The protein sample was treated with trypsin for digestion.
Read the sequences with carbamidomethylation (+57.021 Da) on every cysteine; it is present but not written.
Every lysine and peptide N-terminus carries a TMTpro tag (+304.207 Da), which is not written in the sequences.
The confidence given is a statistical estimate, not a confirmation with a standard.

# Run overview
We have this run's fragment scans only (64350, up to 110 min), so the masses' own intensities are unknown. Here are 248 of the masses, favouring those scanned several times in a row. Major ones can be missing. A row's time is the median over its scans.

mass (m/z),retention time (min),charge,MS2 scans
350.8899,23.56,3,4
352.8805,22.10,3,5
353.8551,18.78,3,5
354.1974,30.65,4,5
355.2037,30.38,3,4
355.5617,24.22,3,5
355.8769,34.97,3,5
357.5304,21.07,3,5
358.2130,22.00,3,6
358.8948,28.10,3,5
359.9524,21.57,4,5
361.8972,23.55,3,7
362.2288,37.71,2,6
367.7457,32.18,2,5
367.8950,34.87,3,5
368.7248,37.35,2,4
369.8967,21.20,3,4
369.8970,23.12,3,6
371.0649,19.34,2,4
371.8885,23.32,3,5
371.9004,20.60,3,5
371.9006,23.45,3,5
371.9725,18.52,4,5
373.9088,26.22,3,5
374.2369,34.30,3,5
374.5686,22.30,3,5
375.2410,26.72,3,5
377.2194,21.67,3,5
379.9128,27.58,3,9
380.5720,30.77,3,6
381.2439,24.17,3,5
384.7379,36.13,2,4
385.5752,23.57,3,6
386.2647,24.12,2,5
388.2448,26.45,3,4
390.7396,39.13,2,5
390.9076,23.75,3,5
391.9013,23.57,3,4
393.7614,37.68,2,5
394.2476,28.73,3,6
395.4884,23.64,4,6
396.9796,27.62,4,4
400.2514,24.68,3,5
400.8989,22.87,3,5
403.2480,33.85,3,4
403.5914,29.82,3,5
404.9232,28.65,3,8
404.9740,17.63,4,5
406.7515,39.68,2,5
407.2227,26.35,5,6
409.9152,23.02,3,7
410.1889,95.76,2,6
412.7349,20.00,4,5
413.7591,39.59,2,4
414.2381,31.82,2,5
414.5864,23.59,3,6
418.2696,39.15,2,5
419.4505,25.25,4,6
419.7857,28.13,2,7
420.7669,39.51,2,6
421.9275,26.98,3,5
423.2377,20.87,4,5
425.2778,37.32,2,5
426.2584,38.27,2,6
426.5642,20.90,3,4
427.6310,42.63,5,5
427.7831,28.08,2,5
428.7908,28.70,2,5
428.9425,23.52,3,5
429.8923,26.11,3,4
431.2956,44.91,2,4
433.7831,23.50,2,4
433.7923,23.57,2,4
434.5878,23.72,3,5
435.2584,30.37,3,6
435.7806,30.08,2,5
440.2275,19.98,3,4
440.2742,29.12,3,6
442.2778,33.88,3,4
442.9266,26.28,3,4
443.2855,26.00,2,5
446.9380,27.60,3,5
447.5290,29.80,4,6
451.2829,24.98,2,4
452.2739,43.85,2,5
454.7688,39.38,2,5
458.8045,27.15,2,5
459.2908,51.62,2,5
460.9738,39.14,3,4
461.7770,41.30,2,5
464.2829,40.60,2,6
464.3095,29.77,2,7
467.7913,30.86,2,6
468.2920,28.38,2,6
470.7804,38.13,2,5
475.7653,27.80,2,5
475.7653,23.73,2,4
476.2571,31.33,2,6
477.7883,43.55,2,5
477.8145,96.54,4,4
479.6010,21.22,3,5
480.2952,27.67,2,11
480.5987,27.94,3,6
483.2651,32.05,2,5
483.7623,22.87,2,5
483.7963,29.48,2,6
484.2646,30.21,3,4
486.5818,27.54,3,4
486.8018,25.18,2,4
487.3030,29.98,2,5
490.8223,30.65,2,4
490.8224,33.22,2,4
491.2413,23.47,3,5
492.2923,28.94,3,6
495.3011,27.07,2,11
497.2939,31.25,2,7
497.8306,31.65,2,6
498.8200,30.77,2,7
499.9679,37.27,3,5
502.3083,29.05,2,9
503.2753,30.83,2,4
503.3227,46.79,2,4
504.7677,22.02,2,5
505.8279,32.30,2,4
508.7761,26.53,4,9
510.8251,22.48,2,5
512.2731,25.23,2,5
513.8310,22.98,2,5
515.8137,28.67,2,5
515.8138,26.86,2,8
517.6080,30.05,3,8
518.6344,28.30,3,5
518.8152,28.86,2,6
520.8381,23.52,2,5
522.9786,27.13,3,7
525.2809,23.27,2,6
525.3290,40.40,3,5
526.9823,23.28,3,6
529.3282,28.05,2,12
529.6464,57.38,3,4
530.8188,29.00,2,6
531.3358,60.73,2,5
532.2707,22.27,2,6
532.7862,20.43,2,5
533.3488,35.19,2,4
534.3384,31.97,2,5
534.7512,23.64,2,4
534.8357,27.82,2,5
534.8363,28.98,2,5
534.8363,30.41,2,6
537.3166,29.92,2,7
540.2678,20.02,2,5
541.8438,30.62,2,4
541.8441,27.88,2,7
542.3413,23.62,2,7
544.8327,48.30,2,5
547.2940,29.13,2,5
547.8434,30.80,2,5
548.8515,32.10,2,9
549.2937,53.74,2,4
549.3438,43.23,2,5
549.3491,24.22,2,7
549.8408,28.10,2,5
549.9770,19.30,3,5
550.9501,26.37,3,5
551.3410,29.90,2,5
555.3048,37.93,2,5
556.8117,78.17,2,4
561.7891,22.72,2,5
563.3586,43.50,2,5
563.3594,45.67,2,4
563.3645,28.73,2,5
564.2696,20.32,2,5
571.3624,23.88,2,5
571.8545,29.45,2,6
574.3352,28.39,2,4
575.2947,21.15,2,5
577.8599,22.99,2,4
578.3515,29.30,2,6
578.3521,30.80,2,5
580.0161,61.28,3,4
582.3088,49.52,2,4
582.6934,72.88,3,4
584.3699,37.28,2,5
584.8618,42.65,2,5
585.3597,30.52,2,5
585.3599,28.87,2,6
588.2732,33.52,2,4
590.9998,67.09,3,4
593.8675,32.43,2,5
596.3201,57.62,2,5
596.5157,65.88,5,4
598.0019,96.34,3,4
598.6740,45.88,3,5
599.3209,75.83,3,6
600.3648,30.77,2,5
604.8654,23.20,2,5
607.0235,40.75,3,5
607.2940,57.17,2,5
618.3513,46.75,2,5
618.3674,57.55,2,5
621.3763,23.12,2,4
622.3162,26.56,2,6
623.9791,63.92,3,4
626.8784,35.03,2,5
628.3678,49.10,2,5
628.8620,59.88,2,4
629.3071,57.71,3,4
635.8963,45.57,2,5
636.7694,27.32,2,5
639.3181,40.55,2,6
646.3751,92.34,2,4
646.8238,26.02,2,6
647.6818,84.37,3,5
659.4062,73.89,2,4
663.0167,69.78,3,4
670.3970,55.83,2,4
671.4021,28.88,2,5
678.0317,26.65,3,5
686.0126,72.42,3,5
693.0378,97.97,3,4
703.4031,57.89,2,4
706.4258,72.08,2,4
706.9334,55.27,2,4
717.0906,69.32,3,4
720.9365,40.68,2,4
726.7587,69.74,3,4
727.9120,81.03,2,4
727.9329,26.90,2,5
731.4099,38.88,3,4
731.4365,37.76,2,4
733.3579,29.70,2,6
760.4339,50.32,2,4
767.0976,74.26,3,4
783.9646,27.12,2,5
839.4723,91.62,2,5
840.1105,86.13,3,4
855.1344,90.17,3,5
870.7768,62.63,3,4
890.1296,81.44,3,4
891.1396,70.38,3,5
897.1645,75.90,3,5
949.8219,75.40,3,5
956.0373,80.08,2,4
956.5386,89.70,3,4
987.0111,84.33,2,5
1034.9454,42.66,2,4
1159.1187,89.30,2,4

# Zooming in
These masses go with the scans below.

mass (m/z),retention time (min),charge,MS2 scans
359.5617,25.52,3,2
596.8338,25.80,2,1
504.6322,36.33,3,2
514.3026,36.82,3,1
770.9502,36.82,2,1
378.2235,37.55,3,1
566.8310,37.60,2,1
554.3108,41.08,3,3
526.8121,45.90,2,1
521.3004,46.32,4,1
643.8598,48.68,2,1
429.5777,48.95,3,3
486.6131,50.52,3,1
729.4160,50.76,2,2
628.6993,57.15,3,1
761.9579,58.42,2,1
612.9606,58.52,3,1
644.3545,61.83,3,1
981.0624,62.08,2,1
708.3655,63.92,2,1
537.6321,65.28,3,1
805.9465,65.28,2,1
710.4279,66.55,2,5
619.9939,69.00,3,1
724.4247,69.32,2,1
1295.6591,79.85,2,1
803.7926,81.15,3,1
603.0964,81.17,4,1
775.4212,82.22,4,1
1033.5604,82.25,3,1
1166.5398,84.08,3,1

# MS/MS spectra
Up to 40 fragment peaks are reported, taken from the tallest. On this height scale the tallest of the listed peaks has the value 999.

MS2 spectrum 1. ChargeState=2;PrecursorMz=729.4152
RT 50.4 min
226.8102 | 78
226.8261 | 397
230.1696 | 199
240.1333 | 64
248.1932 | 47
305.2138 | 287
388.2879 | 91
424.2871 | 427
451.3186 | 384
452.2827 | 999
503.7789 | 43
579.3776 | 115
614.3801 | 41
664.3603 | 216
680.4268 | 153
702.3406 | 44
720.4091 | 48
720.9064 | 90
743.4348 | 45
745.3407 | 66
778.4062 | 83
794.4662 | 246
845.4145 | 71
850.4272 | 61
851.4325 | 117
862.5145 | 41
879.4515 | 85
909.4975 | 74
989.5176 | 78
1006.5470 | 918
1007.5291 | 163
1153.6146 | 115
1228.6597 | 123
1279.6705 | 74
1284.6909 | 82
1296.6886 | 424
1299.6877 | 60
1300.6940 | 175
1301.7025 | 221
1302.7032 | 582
Possible identities:
1. FPDNTQK (99%)
Assignments: 305.2138 tag ion, 424.2871 a1, 451.3186 y1, 452.2827 b1, 503.7789 y6(2+), 579.3776 y2, 664.3603 b3, 680.4268 y3, 720.4091 prec-H2O(2+), 720.9064 prec-NH3(2+), 778.4062 b4, 794.4662 y4, 879.4515 b5, 909.4975 y5, 1006.5470 y6

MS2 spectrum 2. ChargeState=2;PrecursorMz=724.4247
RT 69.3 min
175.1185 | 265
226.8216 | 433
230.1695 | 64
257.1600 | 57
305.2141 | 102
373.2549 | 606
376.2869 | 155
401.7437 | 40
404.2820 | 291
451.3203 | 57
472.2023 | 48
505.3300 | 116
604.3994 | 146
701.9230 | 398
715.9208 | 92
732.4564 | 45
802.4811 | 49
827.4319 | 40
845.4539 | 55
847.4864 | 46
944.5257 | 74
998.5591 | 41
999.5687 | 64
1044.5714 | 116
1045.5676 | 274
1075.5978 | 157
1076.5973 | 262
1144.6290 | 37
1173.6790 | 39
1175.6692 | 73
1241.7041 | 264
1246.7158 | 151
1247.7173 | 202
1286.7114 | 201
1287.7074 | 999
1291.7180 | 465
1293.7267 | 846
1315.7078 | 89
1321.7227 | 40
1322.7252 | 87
Possible identities:
1. VTVQS(fo)LDVVR (90%)
Assignments: 175.1185 y1, 257.1600 y2-NH3, 305.2141 tag ion, 373.2549 y3, 376.2869 a1, 404.2820 b1, 472.2023 internal QS(fo)LD, 505.3300 b2, 604.3994 b3, 732.4564 b4, 827.4319 y7-NH3, 847.4864 b5, 1044.5714 y9, 1075.5978 b7

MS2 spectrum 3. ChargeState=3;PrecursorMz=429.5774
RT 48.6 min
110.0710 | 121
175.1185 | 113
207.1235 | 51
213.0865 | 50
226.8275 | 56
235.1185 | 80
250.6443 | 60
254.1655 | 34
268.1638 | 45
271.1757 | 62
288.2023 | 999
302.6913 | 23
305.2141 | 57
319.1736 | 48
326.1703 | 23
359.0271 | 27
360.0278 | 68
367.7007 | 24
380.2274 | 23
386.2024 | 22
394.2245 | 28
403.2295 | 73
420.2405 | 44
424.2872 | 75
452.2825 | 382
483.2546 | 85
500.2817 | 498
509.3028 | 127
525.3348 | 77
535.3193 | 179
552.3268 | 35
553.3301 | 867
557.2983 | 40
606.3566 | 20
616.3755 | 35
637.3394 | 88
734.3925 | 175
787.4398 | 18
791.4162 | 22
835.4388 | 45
Possible identities:
1. FTPHPDLR (99%)
Assignments: 110.0710 imm. H, 175.1185 y1, 207.1235 internal PH-CO, 213.0865 internal PD, 235.1185 internal PH, 250.6443 y4(2+), 271.1757 y2-NH3, 288.2023 y2, 305.2141 tag ion, 319.1736 y5(2+), 326.1703 internal PDL, 367.7007 y6(2+), 386.2024 y3-NH3, 394.2245 b4(2+), 403.2295 y3, 424.2872 a1, 452.2825 b1, 483.2546 y4-NH3, 500.2817 y4, 525.3348 a2, 535.3193 b2-H2O, 553.3301 b2, 637.3394 y5, 734.3925 y6, 787.4398 b4, 835.4388 y7

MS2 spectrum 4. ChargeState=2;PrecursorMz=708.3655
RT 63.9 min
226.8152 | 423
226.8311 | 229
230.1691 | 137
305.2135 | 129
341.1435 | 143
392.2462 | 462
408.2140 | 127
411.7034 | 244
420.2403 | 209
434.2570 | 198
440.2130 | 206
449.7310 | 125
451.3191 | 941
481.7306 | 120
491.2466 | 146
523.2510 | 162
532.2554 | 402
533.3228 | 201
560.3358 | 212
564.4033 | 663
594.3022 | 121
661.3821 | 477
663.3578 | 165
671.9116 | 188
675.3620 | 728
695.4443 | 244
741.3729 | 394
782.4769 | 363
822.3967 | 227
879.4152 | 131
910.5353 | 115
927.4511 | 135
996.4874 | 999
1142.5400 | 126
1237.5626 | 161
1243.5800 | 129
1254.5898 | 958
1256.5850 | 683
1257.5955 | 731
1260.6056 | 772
Possible identities:
1. DSSFWSQVR (99%)
Assignments: 305.2135 tag ion, 392.2462 a1, 420.2403 b1, 594.3022 b3, 675.3620 y5, 741.3729 b4, 927.4511 b5, 996.4874 y8, 1142.5400 b7

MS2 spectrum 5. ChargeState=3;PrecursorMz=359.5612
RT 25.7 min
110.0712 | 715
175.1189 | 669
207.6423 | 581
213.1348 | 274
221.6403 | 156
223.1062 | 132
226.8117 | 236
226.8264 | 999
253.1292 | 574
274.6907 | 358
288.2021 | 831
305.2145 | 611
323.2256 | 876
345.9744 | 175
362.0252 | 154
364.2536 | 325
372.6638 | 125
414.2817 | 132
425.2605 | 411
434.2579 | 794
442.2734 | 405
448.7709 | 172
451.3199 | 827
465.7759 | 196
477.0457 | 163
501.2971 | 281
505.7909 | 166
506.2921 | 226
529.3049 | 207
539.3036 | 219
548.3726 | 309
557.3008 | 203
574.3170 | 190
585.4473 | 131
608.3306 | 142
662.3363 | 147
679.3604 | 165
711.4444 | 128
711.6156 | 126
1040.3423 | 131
Possible identities: unassigned

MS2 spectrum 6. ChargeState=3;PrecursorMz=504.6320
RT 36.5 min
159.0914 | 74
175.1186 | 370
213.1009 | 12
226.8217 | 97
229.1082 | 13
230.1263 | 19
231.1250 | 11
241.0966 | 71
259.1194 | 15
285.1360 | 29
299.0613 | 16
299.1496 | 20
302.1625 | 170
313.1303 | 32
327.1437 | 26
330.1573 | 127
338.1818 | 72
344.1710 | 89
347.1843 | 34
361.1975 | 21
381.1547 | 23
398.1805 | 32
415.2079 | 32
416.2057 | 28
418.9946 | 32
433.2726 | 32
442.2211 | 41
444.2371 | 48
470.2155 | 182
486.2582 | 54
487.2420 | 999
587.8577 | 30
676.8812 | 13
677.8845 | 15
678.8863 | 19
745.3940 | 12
Possible identities:
1. GAPPKDYR (90%)
Assignments: 175.1186 y1, 338.1818 y2, 433.2726 b2, 587.8577 b6(2+)

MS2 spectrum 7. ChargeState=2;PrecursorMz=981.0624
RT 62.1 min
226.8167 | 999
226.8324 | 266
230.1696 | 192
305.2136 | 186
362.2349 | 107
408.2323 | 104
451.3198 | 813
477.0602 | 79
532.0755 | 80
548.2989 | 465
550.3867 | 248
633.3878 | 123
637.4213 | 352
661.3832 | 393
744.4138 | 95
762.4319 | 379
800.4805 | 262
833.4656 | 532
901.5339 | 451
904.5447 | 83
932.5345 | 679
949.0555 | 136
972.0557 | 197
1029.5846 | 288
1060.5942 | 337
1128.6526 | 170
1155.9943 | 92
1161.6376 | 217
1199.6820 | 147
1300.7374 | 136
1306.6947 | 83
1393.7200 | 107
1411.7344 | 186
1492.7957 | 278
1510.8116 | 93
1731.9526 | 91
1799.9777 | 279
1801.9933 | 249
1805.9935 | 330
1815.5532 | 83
Possible identities:
1. GGEITAVQTYSVK (99%)
Assignments: 305.2136 tag ion, 362.2349 b1, 451.3198 y1, 548.2989 b3, 550.3867 y2, 633.3878 a4, 637.4213 y3, 661.3832 b4, 744.4138 b5-H2O, 762.4319 b5, 800.4805 y4, 833.4656 b6, 901.5339 y5, 904.5447 a7, 932.5345 b7, 972.0557 prec-H2O(2+), 1029.5846 y6, 1060.5942 b8, 1128.6526 y7, 1161.6376 b9, 1199.6820 y8, 1300.7374 y9, 1306.6947 b10-H2O, 1393.7200 b11-H2O, 1411.7344 b11, 1492.7957 b12-H2O, 1510.8116 b12

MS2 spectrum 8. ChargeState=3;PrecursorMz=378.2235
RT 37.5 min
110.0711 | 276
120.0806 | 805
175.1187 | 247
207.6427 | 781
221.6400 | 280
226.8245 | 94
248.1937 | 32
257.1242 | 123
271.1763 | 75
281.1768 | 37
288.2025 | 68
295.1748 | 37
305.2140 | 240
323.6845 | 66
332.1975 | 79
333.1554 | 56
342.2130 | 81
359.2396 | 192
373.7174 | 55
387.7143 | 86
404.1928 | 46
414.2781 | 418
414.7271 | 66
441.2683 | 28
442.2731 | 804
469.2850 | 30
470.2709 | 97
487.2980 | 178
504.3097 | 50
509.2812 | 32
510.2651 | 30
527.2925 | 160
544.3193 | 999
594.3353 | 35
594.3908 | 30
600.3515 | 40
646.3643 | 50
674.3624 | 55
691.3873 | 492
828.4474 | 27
Possible identities:
1. HFGQAIR (99%)
Assignments: 110.0711 imm. H, 120.0806 imm. F, 175.1187 y1, 221.6400 b1(2+), 257.1242 internal GQA, 271.1763 y2-NH3, 288.2025 y2, 295.1748 b2(2+), 305.2140 tag ion, 323.6845 b3(2+), 333.1554 internal FGQ, 342.2130 y3-NH3, 359.2396 y3, 387.7143 b4(2+), 404.1928 internal FGQA, 414.2781 a1, 442.2731 b1, 469.2850 y4-H2O, 470.2709 y4-NH3, 487.2980 y4, 527.2925 y5-NH3, 544.3193 y5, 646.3643 b3, 674.3624 y6-NH3, 691.3873 y6

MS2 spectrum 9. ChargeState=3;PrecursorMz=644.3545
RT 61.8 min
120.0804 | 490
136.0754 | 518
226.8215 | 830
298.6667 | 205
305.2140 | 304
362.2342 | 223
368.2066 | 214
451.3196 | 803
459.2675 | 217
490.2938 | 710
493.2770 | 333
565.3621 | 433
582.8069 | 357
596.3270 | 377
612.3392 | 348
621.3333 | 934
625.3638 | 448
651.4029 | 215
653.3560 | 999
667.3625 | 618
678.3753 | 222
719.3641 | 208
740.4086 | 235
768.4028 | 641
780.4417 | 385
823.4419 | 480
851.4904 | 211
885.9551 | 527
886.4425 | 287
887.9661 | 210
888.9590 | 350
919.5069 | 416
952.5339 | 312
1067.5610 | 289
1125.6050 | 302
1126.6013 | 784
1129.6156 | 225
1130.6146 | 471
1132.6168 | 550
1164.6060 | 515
Possible identities:
1. VTIEDGYFHNK (90%)
Assignments: 120.0804 imm. F, 136.0754 imm. Y, 305.2140 tag ion, 451.3196 y1, 565.3621 y2, 919.5069 b6

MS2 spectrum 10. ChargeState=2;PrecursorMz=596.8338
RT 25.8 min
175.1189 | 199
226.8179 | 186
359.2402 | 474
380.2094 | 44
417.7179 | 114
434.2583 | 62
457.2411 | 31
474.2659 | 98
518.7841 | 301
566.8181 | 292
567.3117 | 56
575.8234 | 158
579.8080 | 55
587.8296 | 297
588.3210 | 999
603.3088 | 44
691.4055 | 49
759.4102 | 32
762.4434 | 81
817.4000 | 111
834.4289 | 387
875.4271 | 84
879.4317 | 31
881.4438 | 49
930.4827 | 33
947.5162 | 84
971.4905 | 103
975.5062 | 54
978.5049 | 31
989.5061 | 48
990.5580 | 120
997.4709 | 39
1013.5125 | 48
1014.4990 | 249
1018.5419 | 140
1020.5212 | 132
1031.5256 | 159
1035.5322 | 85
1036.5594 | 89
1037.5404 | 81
Possible identities:
1. EREDLAR (99%)
Assignments: 175.1189 y1, 359.2402 y3, 380.2094 y6(2+), 417.7179 b4(2+), 434.2583 b1, 457.2411 y4-NH3, 474.2659 y4, 587.8296 prec-H2O(2+), 588.3210 prec-NH3(2+), 603.3088 y5, 691.4055 a3, 759.4102 y6, 817.4000 b4-NH3, 834.4289 b4, 930.4827 b5-NH3, 947.5162 b5, 990.5580 a6, 1018.5419 b6

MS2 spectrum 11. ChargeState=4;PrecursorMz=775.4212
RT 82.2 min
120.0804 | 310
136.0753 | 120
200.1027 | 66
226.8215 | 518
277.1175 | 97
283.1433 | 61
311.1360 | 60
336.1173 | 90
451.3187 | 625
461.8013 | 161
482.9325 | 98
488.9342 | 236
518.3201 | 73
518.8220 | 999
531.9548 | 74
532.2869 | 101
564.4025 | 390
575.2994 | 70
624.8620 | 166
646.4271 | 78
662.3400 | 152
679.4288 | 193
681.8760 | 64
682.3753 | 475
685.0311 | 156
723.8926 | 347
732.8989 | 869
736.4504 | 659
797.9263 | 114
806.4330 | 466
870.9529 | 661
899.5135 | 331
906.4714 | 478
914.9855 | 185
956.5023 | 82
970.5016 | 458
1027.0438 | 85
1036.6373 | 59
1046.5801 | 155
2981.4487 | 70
Possible identities:
1. NKANPDDTFEAQLFYGDLK (99%)
Assignments: 120.0804 imm. F, 136.0753 imm. Y, 200.1027 internal AQ, 277.1175 internal FE, 283.1433 internal FY-CO, 311.1360 internal FY, 336.1173 internal YGD, 451.3187 y1, 461.8013 b3(2+), 518.8220 b4(2+), 564.4025 y2, 624.8620 b6(2+), 679.4288 y3, 682.3753 b7(2+), 723.8926 b8-H2O(2+), 732.8989 b8(2+), 736.4504 y4, 797.9263 b9-NH3(2+), 806.4330 b9(2+), 870.9529 b10(2+), 899.5135 y5, 906.4714 b11(2+), 970.5016 b12(2+), 1027.0438 b13(2+), 1036.6373 b4, 1046.5801 y6

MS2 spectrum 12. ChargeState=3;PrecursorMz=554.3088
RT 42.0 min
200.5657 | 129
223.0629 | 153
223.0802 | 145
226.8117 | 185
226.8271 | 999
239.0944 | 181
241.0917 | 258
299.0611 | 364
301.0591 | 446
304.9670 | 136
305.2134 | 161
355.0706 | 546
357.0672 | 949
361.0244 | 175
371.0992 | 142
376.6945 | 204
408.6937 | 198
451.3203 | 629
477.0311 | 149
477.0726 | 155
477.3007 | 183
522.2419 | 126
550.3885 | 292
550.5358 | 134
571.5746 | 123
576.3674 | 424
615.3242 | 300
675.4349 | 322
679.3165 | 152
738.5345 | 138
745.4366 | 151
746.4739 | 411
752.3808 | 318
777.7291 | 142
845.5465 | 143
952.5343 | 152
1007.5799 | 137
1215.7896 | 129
Possible identities:
1. ATVVAVHSVNM(ox)GR (99%)
Assignments: 305.2134 tag ion, 376.6945 y7-CH4SO(2+), 408.6937 y7(2+), 477.3007 b2, 576.3674 b3, 615.3242 y6-CH4SO, 675.4349 b4, 679.3165 y6, 746.4739 b5, 752.3808 y7-CH4SO, 845.5465 b6

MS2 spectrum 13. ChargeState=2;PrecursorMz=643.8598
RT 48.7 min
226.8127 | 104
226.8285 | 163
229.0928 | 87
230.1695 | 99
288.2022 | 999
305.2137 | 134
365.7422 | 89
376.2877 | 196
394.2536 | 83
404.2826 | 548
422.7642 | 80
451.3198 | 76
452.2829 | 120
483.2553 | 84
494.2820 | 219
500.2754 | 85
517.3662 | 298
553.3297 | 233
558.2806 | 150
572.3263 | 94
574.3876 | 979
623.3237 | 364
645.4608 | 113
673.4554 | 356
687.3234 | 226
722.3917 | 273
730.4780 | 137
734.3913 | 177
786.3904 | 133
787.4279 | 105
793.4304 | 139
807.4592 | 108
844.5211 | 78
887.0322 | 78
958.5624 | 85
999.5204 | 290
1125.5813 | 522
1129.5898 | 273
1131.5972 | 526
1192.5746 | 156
The same neutral mass as scan 3, in a different charge state and at about the same time. Shared peaks include that scan's b1, b2, y2, y4 and y6.
Possible identities:
1. FTPHPDLR (95%)
Assignments: 288.2022 y2, 305.2137 tag ion, 452.2829 b1, 483.2553 y4-NH3, 500.2754 y4, 553.3297 b2, 734.3913 y6, 999.5204 b6
Looks chimeric with: VIGVGGGGGNAVEHM(ox)VR, charge 3, m/z 643.68; its peaks: 517.3662 b2, 558.2806 y4, 574.3876 b3, 673.4554 b4, 687.3234 y5, 730.4780 b5, 786.3904 y6, 844.5211 b7, 958.5624 b9

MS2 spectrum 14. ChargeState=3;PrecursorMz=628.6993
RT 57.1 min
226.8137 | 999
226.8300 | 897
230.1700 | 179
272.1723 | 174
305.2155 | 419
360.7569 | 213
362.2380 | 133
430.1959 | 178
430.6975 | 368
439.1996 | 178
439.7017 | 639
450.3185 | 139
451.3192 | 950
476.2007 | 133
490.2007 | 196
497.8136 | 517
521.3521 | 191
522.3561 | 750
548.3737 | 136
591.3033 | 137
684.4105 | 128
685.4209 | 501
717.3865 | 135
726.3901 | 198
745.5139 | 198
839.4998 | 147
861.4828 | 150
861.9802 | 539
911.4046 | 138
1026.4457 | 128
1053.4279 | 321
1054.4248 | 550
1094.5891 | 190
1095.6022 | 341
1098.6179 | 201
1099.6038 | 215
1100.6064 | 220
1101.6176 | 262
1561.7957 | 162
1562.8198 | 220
Possible identities: unknown

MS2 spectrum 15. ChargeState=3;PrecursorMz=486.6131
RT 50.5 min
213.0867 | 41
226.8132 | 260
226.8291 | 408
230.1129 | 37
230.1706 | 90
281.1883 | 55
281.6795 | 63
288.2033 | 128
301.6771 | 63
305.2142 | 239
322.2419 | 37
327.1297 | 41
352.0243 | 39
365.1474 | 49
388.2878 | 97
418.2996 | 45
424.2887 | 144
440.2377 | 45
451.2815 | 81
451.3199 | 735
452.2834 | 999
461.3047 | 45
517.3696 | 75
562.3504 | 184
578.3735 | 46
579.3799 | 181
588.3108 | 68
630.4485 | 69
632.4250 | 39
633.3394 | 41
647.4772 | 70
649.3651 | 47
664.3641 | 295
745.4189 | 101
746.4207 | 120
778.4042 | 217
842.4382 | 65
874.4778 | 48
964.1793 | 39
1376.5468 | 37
Same neutral mass as scan 1, at another charge and at about the same time. Recurring here: that scan's b1, b3, b4, y1 and y2.
Possible identities:
1. FPDNTQK (98%)
Assignments: 213.0867 internal PD, 230.1129 internal TQ, 281.6795 y2-NH3(2+), 305.2142 tag ion, 327.1297 internal PDN, 424.2887 a1, 451.3199 y1, 452.2834 b1, 562.3504 y2-NH3, 579.3799 y2, 664.3641 b3, 778.4042 b4

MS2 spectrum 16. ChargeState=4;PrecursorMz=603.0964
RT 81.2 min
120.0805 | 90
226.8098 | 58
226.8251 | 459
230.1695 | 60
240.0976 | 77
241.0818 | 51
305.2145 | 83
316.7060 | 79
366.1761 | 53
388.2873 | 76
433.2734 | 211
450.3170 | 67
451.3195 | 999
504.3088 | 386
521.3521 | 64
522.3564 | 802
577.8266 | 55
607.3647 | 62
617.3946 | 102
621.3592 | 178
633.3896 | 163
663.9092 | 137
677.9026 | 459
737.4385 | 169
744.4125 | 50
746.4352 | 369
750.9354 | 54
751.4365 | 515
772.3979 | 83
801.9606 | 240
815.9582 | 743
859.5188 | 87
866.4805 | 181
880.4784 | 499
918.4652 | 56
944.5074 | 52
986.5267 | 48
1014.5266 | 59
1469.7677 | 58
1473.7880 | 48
Possible identities:
1. QALELPRELFEEQAK (99%)
Assignments: 120.0805 imm. F, 305.2145 tag ion, 433.2734 b1, 451.3195 y1, 504.3088 b2, 522.3564 y2, 617.3946 b3, 621.3592 b8(2+), 633.3896 y3-NH3, 677.9026 b9(2+), 746.4352 b4, 751.4365 b10(2+), 772.3979 internal PRELFE, 815.9582 b11(2+), 859.5188 b5, 880.4784 b12(2+), 944.5074 b13(2+)

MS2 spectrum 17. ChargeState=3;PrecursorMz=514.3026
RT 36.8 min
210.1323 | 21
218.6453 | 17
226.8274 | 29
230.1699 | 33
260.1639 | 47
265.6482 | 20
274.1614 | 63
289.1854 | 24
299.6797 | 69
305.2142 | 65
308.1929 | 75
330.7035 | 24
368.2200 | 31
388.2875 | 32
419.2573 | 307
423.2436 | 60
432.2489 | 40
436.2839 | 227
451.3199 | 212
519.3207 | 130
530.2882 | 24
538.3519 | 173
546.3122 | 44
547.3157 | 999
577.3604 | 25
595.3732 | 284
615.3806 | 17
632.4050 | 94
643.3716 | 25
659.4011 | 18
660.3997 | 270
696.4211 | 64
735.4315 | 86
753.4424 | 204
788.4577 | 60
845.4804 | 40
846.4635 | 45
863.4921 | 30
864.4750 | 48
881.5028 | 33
Possible identities:
1. NQIQGTGSK (99%)
Assignments: 289.1854 y3-H2O(2+), 305.2142 tag ion, 368.2200 y5-H2O(2+), 419.2573 b1, 432.2489 y6-H2O(2+), 451.3199 y1, 519.3207 a2, 530.2882 b2-NH3, 538.3519 y2, 547.3157 b2, 577.3604 y3-H2O, 595.3732 y3, 632.4050 a3, 643.3716 b3-NH3, 660.3997 b3, 696.4211 y4, 735.4315 y5-H2O, 753.4424 y5, 788.4577 b4, 845.4804 b5, 863.4921 y6-H2O, 864.4750 y6-NH3, 881.5028 y6

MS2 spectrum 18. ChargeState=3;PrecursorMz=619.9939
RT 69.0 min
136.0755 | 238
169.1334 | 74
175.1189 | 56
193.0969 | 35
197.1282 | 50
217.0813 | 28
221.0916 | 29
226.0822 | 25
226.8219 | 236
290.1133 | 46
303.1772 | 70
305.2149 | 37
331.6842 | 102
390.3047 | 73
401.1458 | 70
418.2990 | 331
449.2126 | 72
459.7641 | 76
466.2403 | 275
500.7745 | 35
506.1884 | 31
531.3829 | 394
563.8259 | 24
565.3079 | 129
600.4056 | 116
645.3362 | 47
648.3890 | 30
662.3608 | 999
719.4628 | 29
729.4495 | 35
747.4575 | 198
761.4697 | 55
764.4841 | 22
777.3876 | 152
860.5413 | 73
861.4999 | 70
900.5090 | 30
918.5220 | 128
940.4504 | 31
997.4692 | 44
Possible identities:
1. LLSENGYDPVYGAR (99%)
Assignments: 136.0755 imm. Y, 169.1334 internal PV-CO, 175.1189 y1, 193.0969 internal GY-CO, 197.1282 internal PV, 217.0813 internal SE, 221.0916 internal GY, 303.1772 y3, 305.2149 tag ion, 331.6842 y6(2+), 390.3047 a1, 418.2990 b1, 449.2126 y4-NH3, 466.2403 y4, 531.3829 b2, 565.3079 y5, 600.4056 b3-H2O, 645.3362 y6-NH3, 662.3608 y6, 719.4628 a4, 729.4495 b4-H2O, 747.4575 b4, 777.3876 y7, 861.4999 b5, 900.5090 b6-H2O, 918.5220 b6, 940.4504 y8, 997.4692 y9

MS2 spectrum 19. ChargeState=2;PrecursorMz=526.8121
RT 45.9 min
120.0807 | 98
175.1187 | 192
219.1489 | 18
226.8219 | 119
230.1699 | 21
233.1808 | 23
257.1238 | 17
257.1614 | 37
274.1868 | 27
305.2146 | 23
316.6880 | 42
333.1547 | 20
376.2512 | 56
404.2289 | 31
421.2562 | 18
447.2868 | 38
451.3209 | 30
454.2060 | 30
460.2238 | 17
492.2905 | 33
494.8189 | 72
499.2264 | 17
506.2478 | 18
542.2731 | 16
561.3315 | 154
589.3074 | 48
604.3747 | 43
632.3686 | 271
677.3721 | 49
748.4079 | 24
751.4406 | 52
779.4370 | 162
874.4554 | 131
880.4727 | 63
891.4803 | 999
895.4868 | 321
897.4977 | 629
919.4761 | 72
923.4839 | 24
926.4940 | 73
Possible identities:
1. AANAFVR (99%)
Assignments: 120.0807 imm. F, 175.1187 y1, 257.1238 internal ANA, 257.1614 y2-NH3, 274.1868 y2, 305.2146 tag ion, 333.1547 internal NAF, 376.2512 b1, 404.2289 y3-NH3, 421.2562 y3, 447.2868 b2, 492.2905 y4, 561.3315 b3, 589.3074 y5-NH3, 604.3747 a4, 632.3686 b4, 677.3721 y6, 751.4406 a5, 779.4370 b5

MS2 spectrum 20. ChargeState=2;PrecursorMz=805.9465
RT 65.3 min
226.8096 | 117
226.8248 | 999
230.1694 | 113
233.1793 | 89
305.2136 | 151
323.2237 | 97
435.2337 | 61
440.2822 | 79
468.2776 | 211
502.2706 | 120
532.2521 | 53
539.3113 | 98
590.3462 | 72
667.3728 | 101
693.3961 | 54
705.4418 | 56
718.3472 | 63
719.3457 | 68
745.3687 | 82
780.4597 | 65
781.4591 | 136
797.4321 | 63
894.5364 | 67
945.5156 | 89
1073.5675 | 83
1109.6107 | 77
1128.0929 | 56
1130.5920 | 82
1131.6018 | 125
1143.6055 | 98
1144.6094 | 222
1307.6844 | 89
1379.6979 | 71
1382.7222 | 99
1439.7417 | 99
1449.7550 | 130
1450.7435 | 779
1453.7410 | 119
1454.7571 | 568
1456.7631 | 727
Possible identities:
1. YAQLLSEAQQR (90%)
Assignments: 305.2136 tag ion, 440.2822 a1, 468.2776 b1, 502.2706 y4, 539.3113 b2, 667.3728 b3, 718.3472 y6, 780.4597 b4, 797.4321 prec-NH3(2+), 1109.6107 b7, 1143.6055 y10

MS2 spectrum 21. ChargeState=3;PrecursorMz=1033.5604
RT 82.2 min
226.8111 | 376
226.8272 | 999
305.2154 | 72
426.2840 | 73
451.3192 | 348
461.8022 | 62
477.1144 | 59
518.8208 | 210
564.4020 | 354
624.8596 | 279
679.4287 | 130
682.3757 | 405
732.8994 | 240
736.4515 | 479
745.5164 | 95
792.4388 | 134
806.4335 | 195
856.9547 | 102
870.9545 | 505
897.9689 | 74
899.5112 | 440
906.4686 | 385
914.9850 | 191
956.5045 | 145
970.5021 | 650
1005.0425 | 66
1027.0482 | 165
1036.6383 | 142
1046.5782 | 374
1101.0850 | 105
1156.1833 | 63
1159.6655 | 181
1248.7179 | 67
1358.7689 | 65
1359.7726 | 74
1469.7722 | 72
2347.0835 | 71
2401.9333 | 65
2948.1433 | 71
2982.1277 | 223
Same neutral mass as scan 11, in a different charge state and at about the same time. Recurring here: that scan's b12(2+), b13(2+), y1, y2, y3, y4, y5 and y6.
Possible identities:
1. NKANPDDTFEAQLFYGDLK (99%)
Assignments: 305.2154 tag ion, 426.2840 b2(2+), 451.3192 y1, 461.8022 b3(2+), 518.8208 b4(2+), 564.4020 y2, 624.8596 b6(2+), 679.4287 y3, 682.3757 b7(2+), 732.8994 b8(2+), 736.4515 y4, 806.4335 b9(2+), 870.9545 b10(2+), 897.9689 b11-NH3(2+), 899.5112 y5, 906.4686 b11(2+), 970.5021 b12(2+), 1027.0482 b13(2+), 1036.6383 b4, 1046.5782 y6, 1159.6655 y7, 1248.7179 b6, 1358.7689 y9, 1359.7726 y9 13C

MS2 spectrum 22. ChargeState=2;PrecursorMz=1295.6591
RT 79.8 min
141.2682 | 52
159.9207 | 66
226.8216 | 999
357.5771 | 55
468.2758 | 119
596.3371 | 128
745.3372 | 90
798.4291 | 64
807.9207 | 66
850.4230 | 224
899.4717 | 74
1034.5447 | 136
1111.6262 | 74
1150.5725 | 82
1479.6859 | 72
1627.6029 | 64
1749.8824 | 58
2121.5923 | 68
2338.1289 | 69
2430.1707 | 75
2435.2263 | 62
Possible identities:
1. YQTTTIVNTDDAIPGSGMFVR (90%)
Assignments: 468.2758 b1, 596.3371 b2, 798.4291 b4, 850.4230 y8, 899.4717 b5, 1034.5447 y10, 1111.6262 b7, 1479.6859 y14

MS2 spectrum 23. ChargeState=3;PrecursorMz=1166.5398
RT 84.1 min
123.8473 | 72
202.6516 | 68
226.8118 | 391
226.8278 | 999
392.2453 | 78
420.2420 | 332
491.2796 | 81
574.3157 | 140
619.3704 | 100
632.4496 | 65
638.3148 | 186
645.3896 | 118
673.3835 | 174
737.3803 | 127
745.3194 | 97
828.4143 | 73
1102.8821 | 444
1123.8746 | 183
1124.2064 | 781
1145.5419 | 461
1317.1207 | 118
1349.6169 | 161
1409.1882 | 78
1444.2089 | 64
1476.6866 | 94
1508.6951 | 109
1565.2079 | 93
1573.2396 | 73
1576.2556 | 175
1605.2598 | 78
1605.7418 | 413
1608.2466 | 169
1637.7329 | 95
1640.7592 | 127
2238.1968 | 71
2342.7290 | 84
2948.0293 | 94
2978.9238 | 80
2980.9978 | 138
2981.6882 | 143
Possible identities: unknown

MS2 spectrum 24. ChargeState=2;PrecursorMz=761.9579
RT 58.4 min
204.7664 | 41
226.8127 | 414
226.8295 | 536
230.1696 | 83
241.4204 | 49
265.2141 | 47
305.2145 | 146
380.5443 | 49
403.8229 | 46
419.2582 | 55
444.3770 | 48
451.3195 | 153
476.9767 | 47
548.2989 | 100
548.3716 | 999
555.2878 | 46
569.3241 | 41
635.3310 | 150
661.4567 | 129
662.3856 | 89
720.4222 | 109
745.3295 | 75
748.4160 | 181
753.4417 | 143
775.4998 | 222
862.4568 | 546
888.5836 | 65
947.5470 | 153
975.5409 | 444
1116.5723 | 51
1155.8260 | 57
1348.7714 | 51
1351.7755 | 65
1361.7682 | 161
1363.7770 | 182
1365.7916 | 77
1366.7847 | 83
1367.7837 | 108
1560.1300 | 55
Possible identities:
1. NESINLPK (99%)
Assignments: 305.2145 tag ion, 419.2582 b1, 451.3195 y1, 548.2989 b2, 548.3716 y2, 635.3310 b3, 661.4567 y3, 720.4222 a4, 748.4160 b4, 753.4417 prec-NH3(2+), 775.4998 y4, 862.4568 b5, 888.5836 y5, 947.5470 a6, 975.5409 b6

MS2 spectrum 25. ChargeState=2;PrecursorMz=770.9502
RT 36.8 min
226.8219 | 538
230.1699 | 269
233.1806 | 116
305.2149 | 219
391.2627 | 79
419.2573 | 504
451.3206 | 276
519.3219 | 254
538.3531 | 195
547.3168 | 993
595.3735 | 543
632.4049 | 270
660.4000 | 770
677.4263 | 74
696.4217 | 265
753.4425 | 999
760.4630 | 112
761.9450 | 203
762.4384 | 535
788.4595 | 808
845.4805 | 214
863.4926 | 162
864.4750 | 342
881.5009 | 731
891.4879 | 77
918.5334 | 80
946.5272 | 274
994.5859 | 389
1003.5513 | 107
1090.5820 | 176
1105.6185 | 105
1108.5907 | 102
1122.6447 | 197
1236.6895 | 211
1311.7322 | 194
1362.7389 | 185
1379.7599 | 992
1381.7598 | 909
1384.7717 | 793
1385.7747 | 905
The same neutral mass as scan 17, in a different charge state and at about the same time. Shared peaks include that scan's b4, b5, y1, y2, y3, y4, y5 and y6.
Possible identities:
1. NQIQGTGSK (99%)
Assignments: 305.2149 tag ion, 391.2627 a1, 419.2573 b1, 451.3206 y1, 519.3219 a2, 538.3531 y2, 547.3168 b2, 595.3735 y3, 632.4049 a3, 660.4000 b3, 696.4217 y4, 753.4425 y5, 760.4630 a4, 761.9450 prec-H2O(2+), 762.4384 prec-NH3(2+), 788.4595 b4, 845.4805 b5, 863.4926 y6-H2O, 864.4750 y6-NH3, 881.5009 y6, 918.5334 a6, 946.5272 b6, 994.5859 y7, 1003.5513 b7, 1090.5820 b8, 1105.6185 y8-NH3, 1122.6447 y8

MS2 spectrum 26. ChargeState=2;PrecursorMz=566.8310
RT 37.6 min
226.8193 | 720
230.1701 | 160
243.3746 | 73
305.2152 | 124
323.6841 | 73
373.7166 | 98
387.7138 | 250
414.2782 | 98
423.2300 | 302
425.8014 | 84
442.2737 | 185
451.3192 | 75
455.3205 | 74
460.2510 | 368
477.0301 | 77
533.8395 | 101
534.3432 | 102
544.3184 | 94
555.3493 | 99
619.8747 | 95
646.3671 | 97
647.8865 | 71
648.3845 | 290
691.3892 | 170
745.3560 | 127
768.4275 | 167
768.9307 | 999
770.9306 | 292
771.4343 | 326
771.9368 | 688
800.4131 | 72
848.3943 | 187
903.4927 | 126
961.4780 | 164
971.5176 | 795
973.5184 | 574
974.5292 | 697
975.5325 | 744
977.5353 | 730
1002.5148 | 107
Same neutral mass as scan 8, at another charge and at about the same time. The peaks in common include that scan's b1, b3, b4(2+), y5 and y6.
Possible identities:
1. HFGQAIR (90%)
Assignments: 305.2152 tag ion, 387.7138 b4(2+), 414.2782 a1, 423.2300 b5(2+), 442.2737 b1, 544.3184 y5, 646.3671 b3, 691.3892 y6

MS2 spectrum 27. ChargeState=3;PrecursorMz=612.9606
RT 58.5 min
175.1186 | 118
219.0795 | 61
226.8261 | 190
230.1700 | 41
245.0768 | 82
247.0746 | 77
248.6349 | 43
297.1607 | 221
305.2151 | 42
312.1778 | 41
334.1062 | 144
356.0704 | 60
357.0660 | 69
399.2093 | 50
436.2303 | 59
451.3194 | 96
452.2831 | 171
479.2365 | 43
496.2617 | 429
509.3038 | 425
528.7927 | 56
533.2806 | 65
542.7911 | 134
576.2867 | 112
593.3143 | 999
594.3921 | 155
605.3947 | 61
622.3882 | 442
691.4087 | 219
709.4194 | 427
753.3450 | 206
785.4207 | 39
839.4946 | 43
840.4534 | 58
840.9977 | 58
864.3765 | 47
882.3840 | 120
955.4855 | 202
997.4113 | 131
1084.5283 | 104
Possible identities:
1. FGISMDECPPSHR (99%)
Assignments: 175.1186 y1, 219.0795 internal SM, 245.0768 internal DE, 247.0746 internal MD, 248.6349 y4(2+), 297.1607 y5(2+), 305.2151 tag ion, 312.1778 y2, 334.1062 internal SMD, 399.2093 y3, 452.2831 b1, 479.2365 y4-NH3, 496.2617 y4, 509.3038 b2, 576.2867 y5-NH3, 593.3143 y5, 594.3921 a3, 622.3882 b3, 691.4087 b4-H2O, 709.4194 b4, 753.3450 y6, 840.4534 b5, 864.3765 y7-H2O, 882.3840 y7, 955.4855 b6, 997.4113 y8, 1084.5283 b7

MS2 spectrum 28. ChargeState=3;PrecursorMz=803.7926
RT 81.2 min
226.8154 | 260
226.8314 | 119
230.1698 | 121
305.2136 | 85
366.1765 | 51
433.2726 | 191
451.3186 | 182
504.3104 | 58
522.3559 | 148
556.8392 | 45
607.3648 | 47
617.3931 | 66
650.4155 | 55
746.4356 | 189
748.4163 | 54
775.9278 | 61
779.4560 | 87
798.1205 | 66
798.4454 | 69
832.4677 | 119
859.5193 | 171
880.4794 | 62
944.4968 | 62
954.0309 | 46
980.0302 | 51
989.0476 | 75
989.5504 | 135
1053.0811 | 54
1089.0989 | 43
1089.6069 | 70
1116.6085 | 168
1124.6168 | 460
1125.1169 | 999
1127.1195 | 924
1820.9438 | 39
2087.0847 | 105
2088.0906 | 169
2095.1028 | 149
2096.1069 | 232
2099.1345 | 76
The same neutral mass as scan 16, at another charge and at about the same time. Shared peaks include that scan's b1, b2, b3, b4, b5, b12(2+), y1 and y2.
Possible identities:
1. QALELPRELFEEQAK (99%)
Assignments: 305.2136 tag ion, 433.2726 b1, 451.3186 y1, 504.3104 b2, 522.3559 y2, 556.8392 b7(2+), 617.3931 b3, 650.4155 y3, 746.4356 b4, 775.9278 y10(2+), 779.4560 y4, 798.1205 prec-NH3(3+), 832.4677 y11(2+), 859.5193 b5, 880.4794 b12(2+), 980.0302 b14(2+), 989.0476 y14(2+), 989.5504 y14(2+) 13C

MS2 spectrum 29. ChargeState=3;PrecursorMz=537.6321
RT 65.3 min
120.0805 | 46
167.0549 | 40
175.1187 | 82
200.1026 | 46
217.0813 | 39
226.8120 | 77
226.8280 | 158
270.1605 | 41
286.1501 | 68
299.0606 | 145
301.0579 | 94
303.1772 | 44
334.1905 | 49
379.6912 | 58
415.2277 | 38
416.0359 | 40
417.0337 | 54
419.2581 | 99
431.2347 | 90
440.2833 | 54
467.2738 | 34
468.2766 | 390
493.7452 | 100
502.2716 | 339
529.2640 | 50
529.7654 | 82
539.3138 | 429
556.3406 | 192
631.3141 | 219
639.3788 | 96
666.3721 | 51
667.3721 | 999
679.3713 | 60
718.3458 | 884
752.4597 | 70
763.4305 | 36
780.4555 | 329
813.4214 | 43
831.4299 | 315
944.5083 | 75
The same neutral mass as scan 20, at another charge and at about the same time. Recurring here: that scan's b1, b2, b3, b4, y4 and y6.
Possible identities:
1. YAQLLSEAQQR (99%)
Assignments: 175.1187 y1, 200.1026 internal AQ, 217.0813 internal SE, 286.1501 y2-NH3, 303.1772 y2, 431.2347 y3, 440.2833 a1, 468.2766 b1, 502.2716 y4, 539.3138 b2, 631.3141 y5, 639.3788 a3, 667.3721 b3, 718.3458 y6, 752.4597 a4, 763.4305 b4-NH3, 780.4555 b4, 813.4214 y7-H2O, 831.4299 y7, 944.5083 y8

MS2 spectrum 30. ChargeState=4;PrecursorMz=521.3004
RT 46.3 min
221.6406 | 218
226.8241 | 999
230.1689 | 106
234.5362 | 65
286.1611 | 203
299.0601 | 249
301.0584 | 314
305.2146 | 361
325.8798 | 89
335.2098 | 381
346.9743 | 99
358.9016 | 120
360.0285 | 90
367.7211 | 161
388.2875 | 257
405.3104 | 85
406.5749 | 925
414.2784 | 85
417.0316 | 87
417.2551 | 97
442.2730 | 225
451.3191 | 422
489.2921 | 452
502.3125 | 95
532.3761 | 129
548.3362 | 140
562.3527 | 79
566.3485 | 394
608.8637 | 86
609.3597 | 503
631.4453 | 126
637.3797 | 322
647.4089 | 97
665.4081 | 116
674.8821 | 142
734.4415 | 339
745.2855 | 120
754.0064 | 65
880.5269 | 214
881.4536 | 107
Possible identities:
1. HEKVDMPAS(fo)K (90%)
Assignments: 221.6406 b1(2+), 286.1611 b2(2+), 305.2146 tag ion, 335.2098 b3(3+), 367.7211 y4(2+), 406.5749 b5(3+), 414.2784 a1, 442.2730 b1, 451.3191 y1, 502.3125 b3(2+), 532.3761 internal KV, 548.3362 y2-H2O, 562.3527 internal EK, 566.3485 y2, 609.3597 b5(2+), 637.3797 y3, 647.4089 internal KVD, 674.8821 b6(2+), 734.4415 y4

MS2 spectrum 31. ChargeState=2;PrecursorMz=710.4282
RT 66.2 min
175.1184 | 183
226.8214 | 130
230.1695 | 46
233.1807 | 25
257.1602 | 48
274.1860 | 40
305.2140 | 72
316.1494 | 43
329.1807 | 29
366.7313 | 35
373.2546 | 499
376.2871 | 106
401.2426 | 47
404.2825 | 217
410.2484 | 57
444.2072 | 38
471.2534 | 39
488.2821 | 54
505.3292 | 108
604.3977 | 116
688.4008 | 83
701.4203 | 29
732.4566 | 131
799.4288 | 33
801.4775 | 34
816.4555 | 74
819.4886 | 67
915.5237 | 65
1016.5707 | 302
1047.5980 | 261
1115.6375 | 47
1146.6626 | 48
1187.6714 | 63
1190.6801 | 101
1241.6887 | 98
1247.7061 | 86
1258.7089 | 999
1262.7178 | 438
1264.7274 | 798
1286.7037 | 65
Against scan 2, this peptide measures about 27.99 Da lighter. The peaks in common include scan 2's b1, b2, b3, b4, y1 and y3. Shifted by that mass: scan 2's b5 to 819.4886, b7 to 1047.5980, y9 to 1016.5707.
Possible identities:
1. VTVQSLDVVR (99%)
Assignments: 175.1184 y1, 257.1602 y2-NH3, 274.1860 y2, 305.2140 tag ion, 316.1494 internal SLD, 329.1807 internal TVQ, 373.2546 y3, 376.2871 a1, 404.2825 b1, 444.2072 internal QSLD, 471.2534 y4-NH3, 488.2821 y4, 505.3292 b2, 604.3977 b3, 688.4008 y6, 701.4203 prec-H2O(2+), 732.4566 b4, 799.4288 y7-NH3, 801.4775 b5-H2O, 816.4555 y7, 819.4886 b5, 915.5237 y8, 1016.5707 y9, 1047.5980 b7, 1146.6626 b8

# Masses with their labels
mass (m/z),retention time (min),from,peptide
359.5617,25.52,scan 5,not assigned
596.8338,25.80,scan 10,EREDLAR
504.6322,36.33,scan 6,GAPPKDYR
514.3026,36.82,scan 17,NQIQGTGSK
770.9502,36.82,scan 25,NQIQGTGSK
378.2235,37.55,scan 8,HFGQAIR
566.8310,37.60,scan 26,HFGQAIR
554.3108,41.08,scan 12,ATVVAVHSVNM(ox)GR
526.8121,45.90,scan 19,AANAFVR
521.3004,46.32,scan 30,HEKVDMPAS(fo)K
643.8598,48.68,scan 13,FTPHPDLR
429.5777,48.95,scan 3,FTPHPDLR
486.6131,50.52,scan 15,FPDNTQK
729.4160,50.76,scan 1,FPDNTQK
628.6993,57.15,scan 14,not assigned
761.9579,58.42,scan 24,NESINLPK
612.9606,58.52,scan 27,FGISMDECPPSHR
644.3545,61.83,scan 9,VTIEDGYFHNK
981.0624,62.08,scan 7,GGEITAVQTYSVK
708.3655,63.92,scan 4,DSSFWSQVR
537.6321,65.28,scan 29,YAQLLSEAQQR
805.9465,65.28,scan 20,YAQLLSEAQQR
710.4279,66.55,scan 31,VTVQSLDVVR
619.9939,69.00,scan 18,LLSENGYDPVYGAR
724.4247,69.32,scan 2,VTVQS(fo)LDVVR
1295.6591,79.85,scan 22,YQTTTIVNTDDAIPGSGMFVR
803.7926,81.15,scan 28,QALELPRELFEEQAK
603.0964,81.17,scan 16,QALELPRELFEEQAK
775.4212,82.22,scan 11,NKANPDDTFEAQLFYGDLK
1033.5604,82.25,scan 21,NKANPDDTFEAQLFYGDLK
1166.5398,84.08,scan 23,not assigned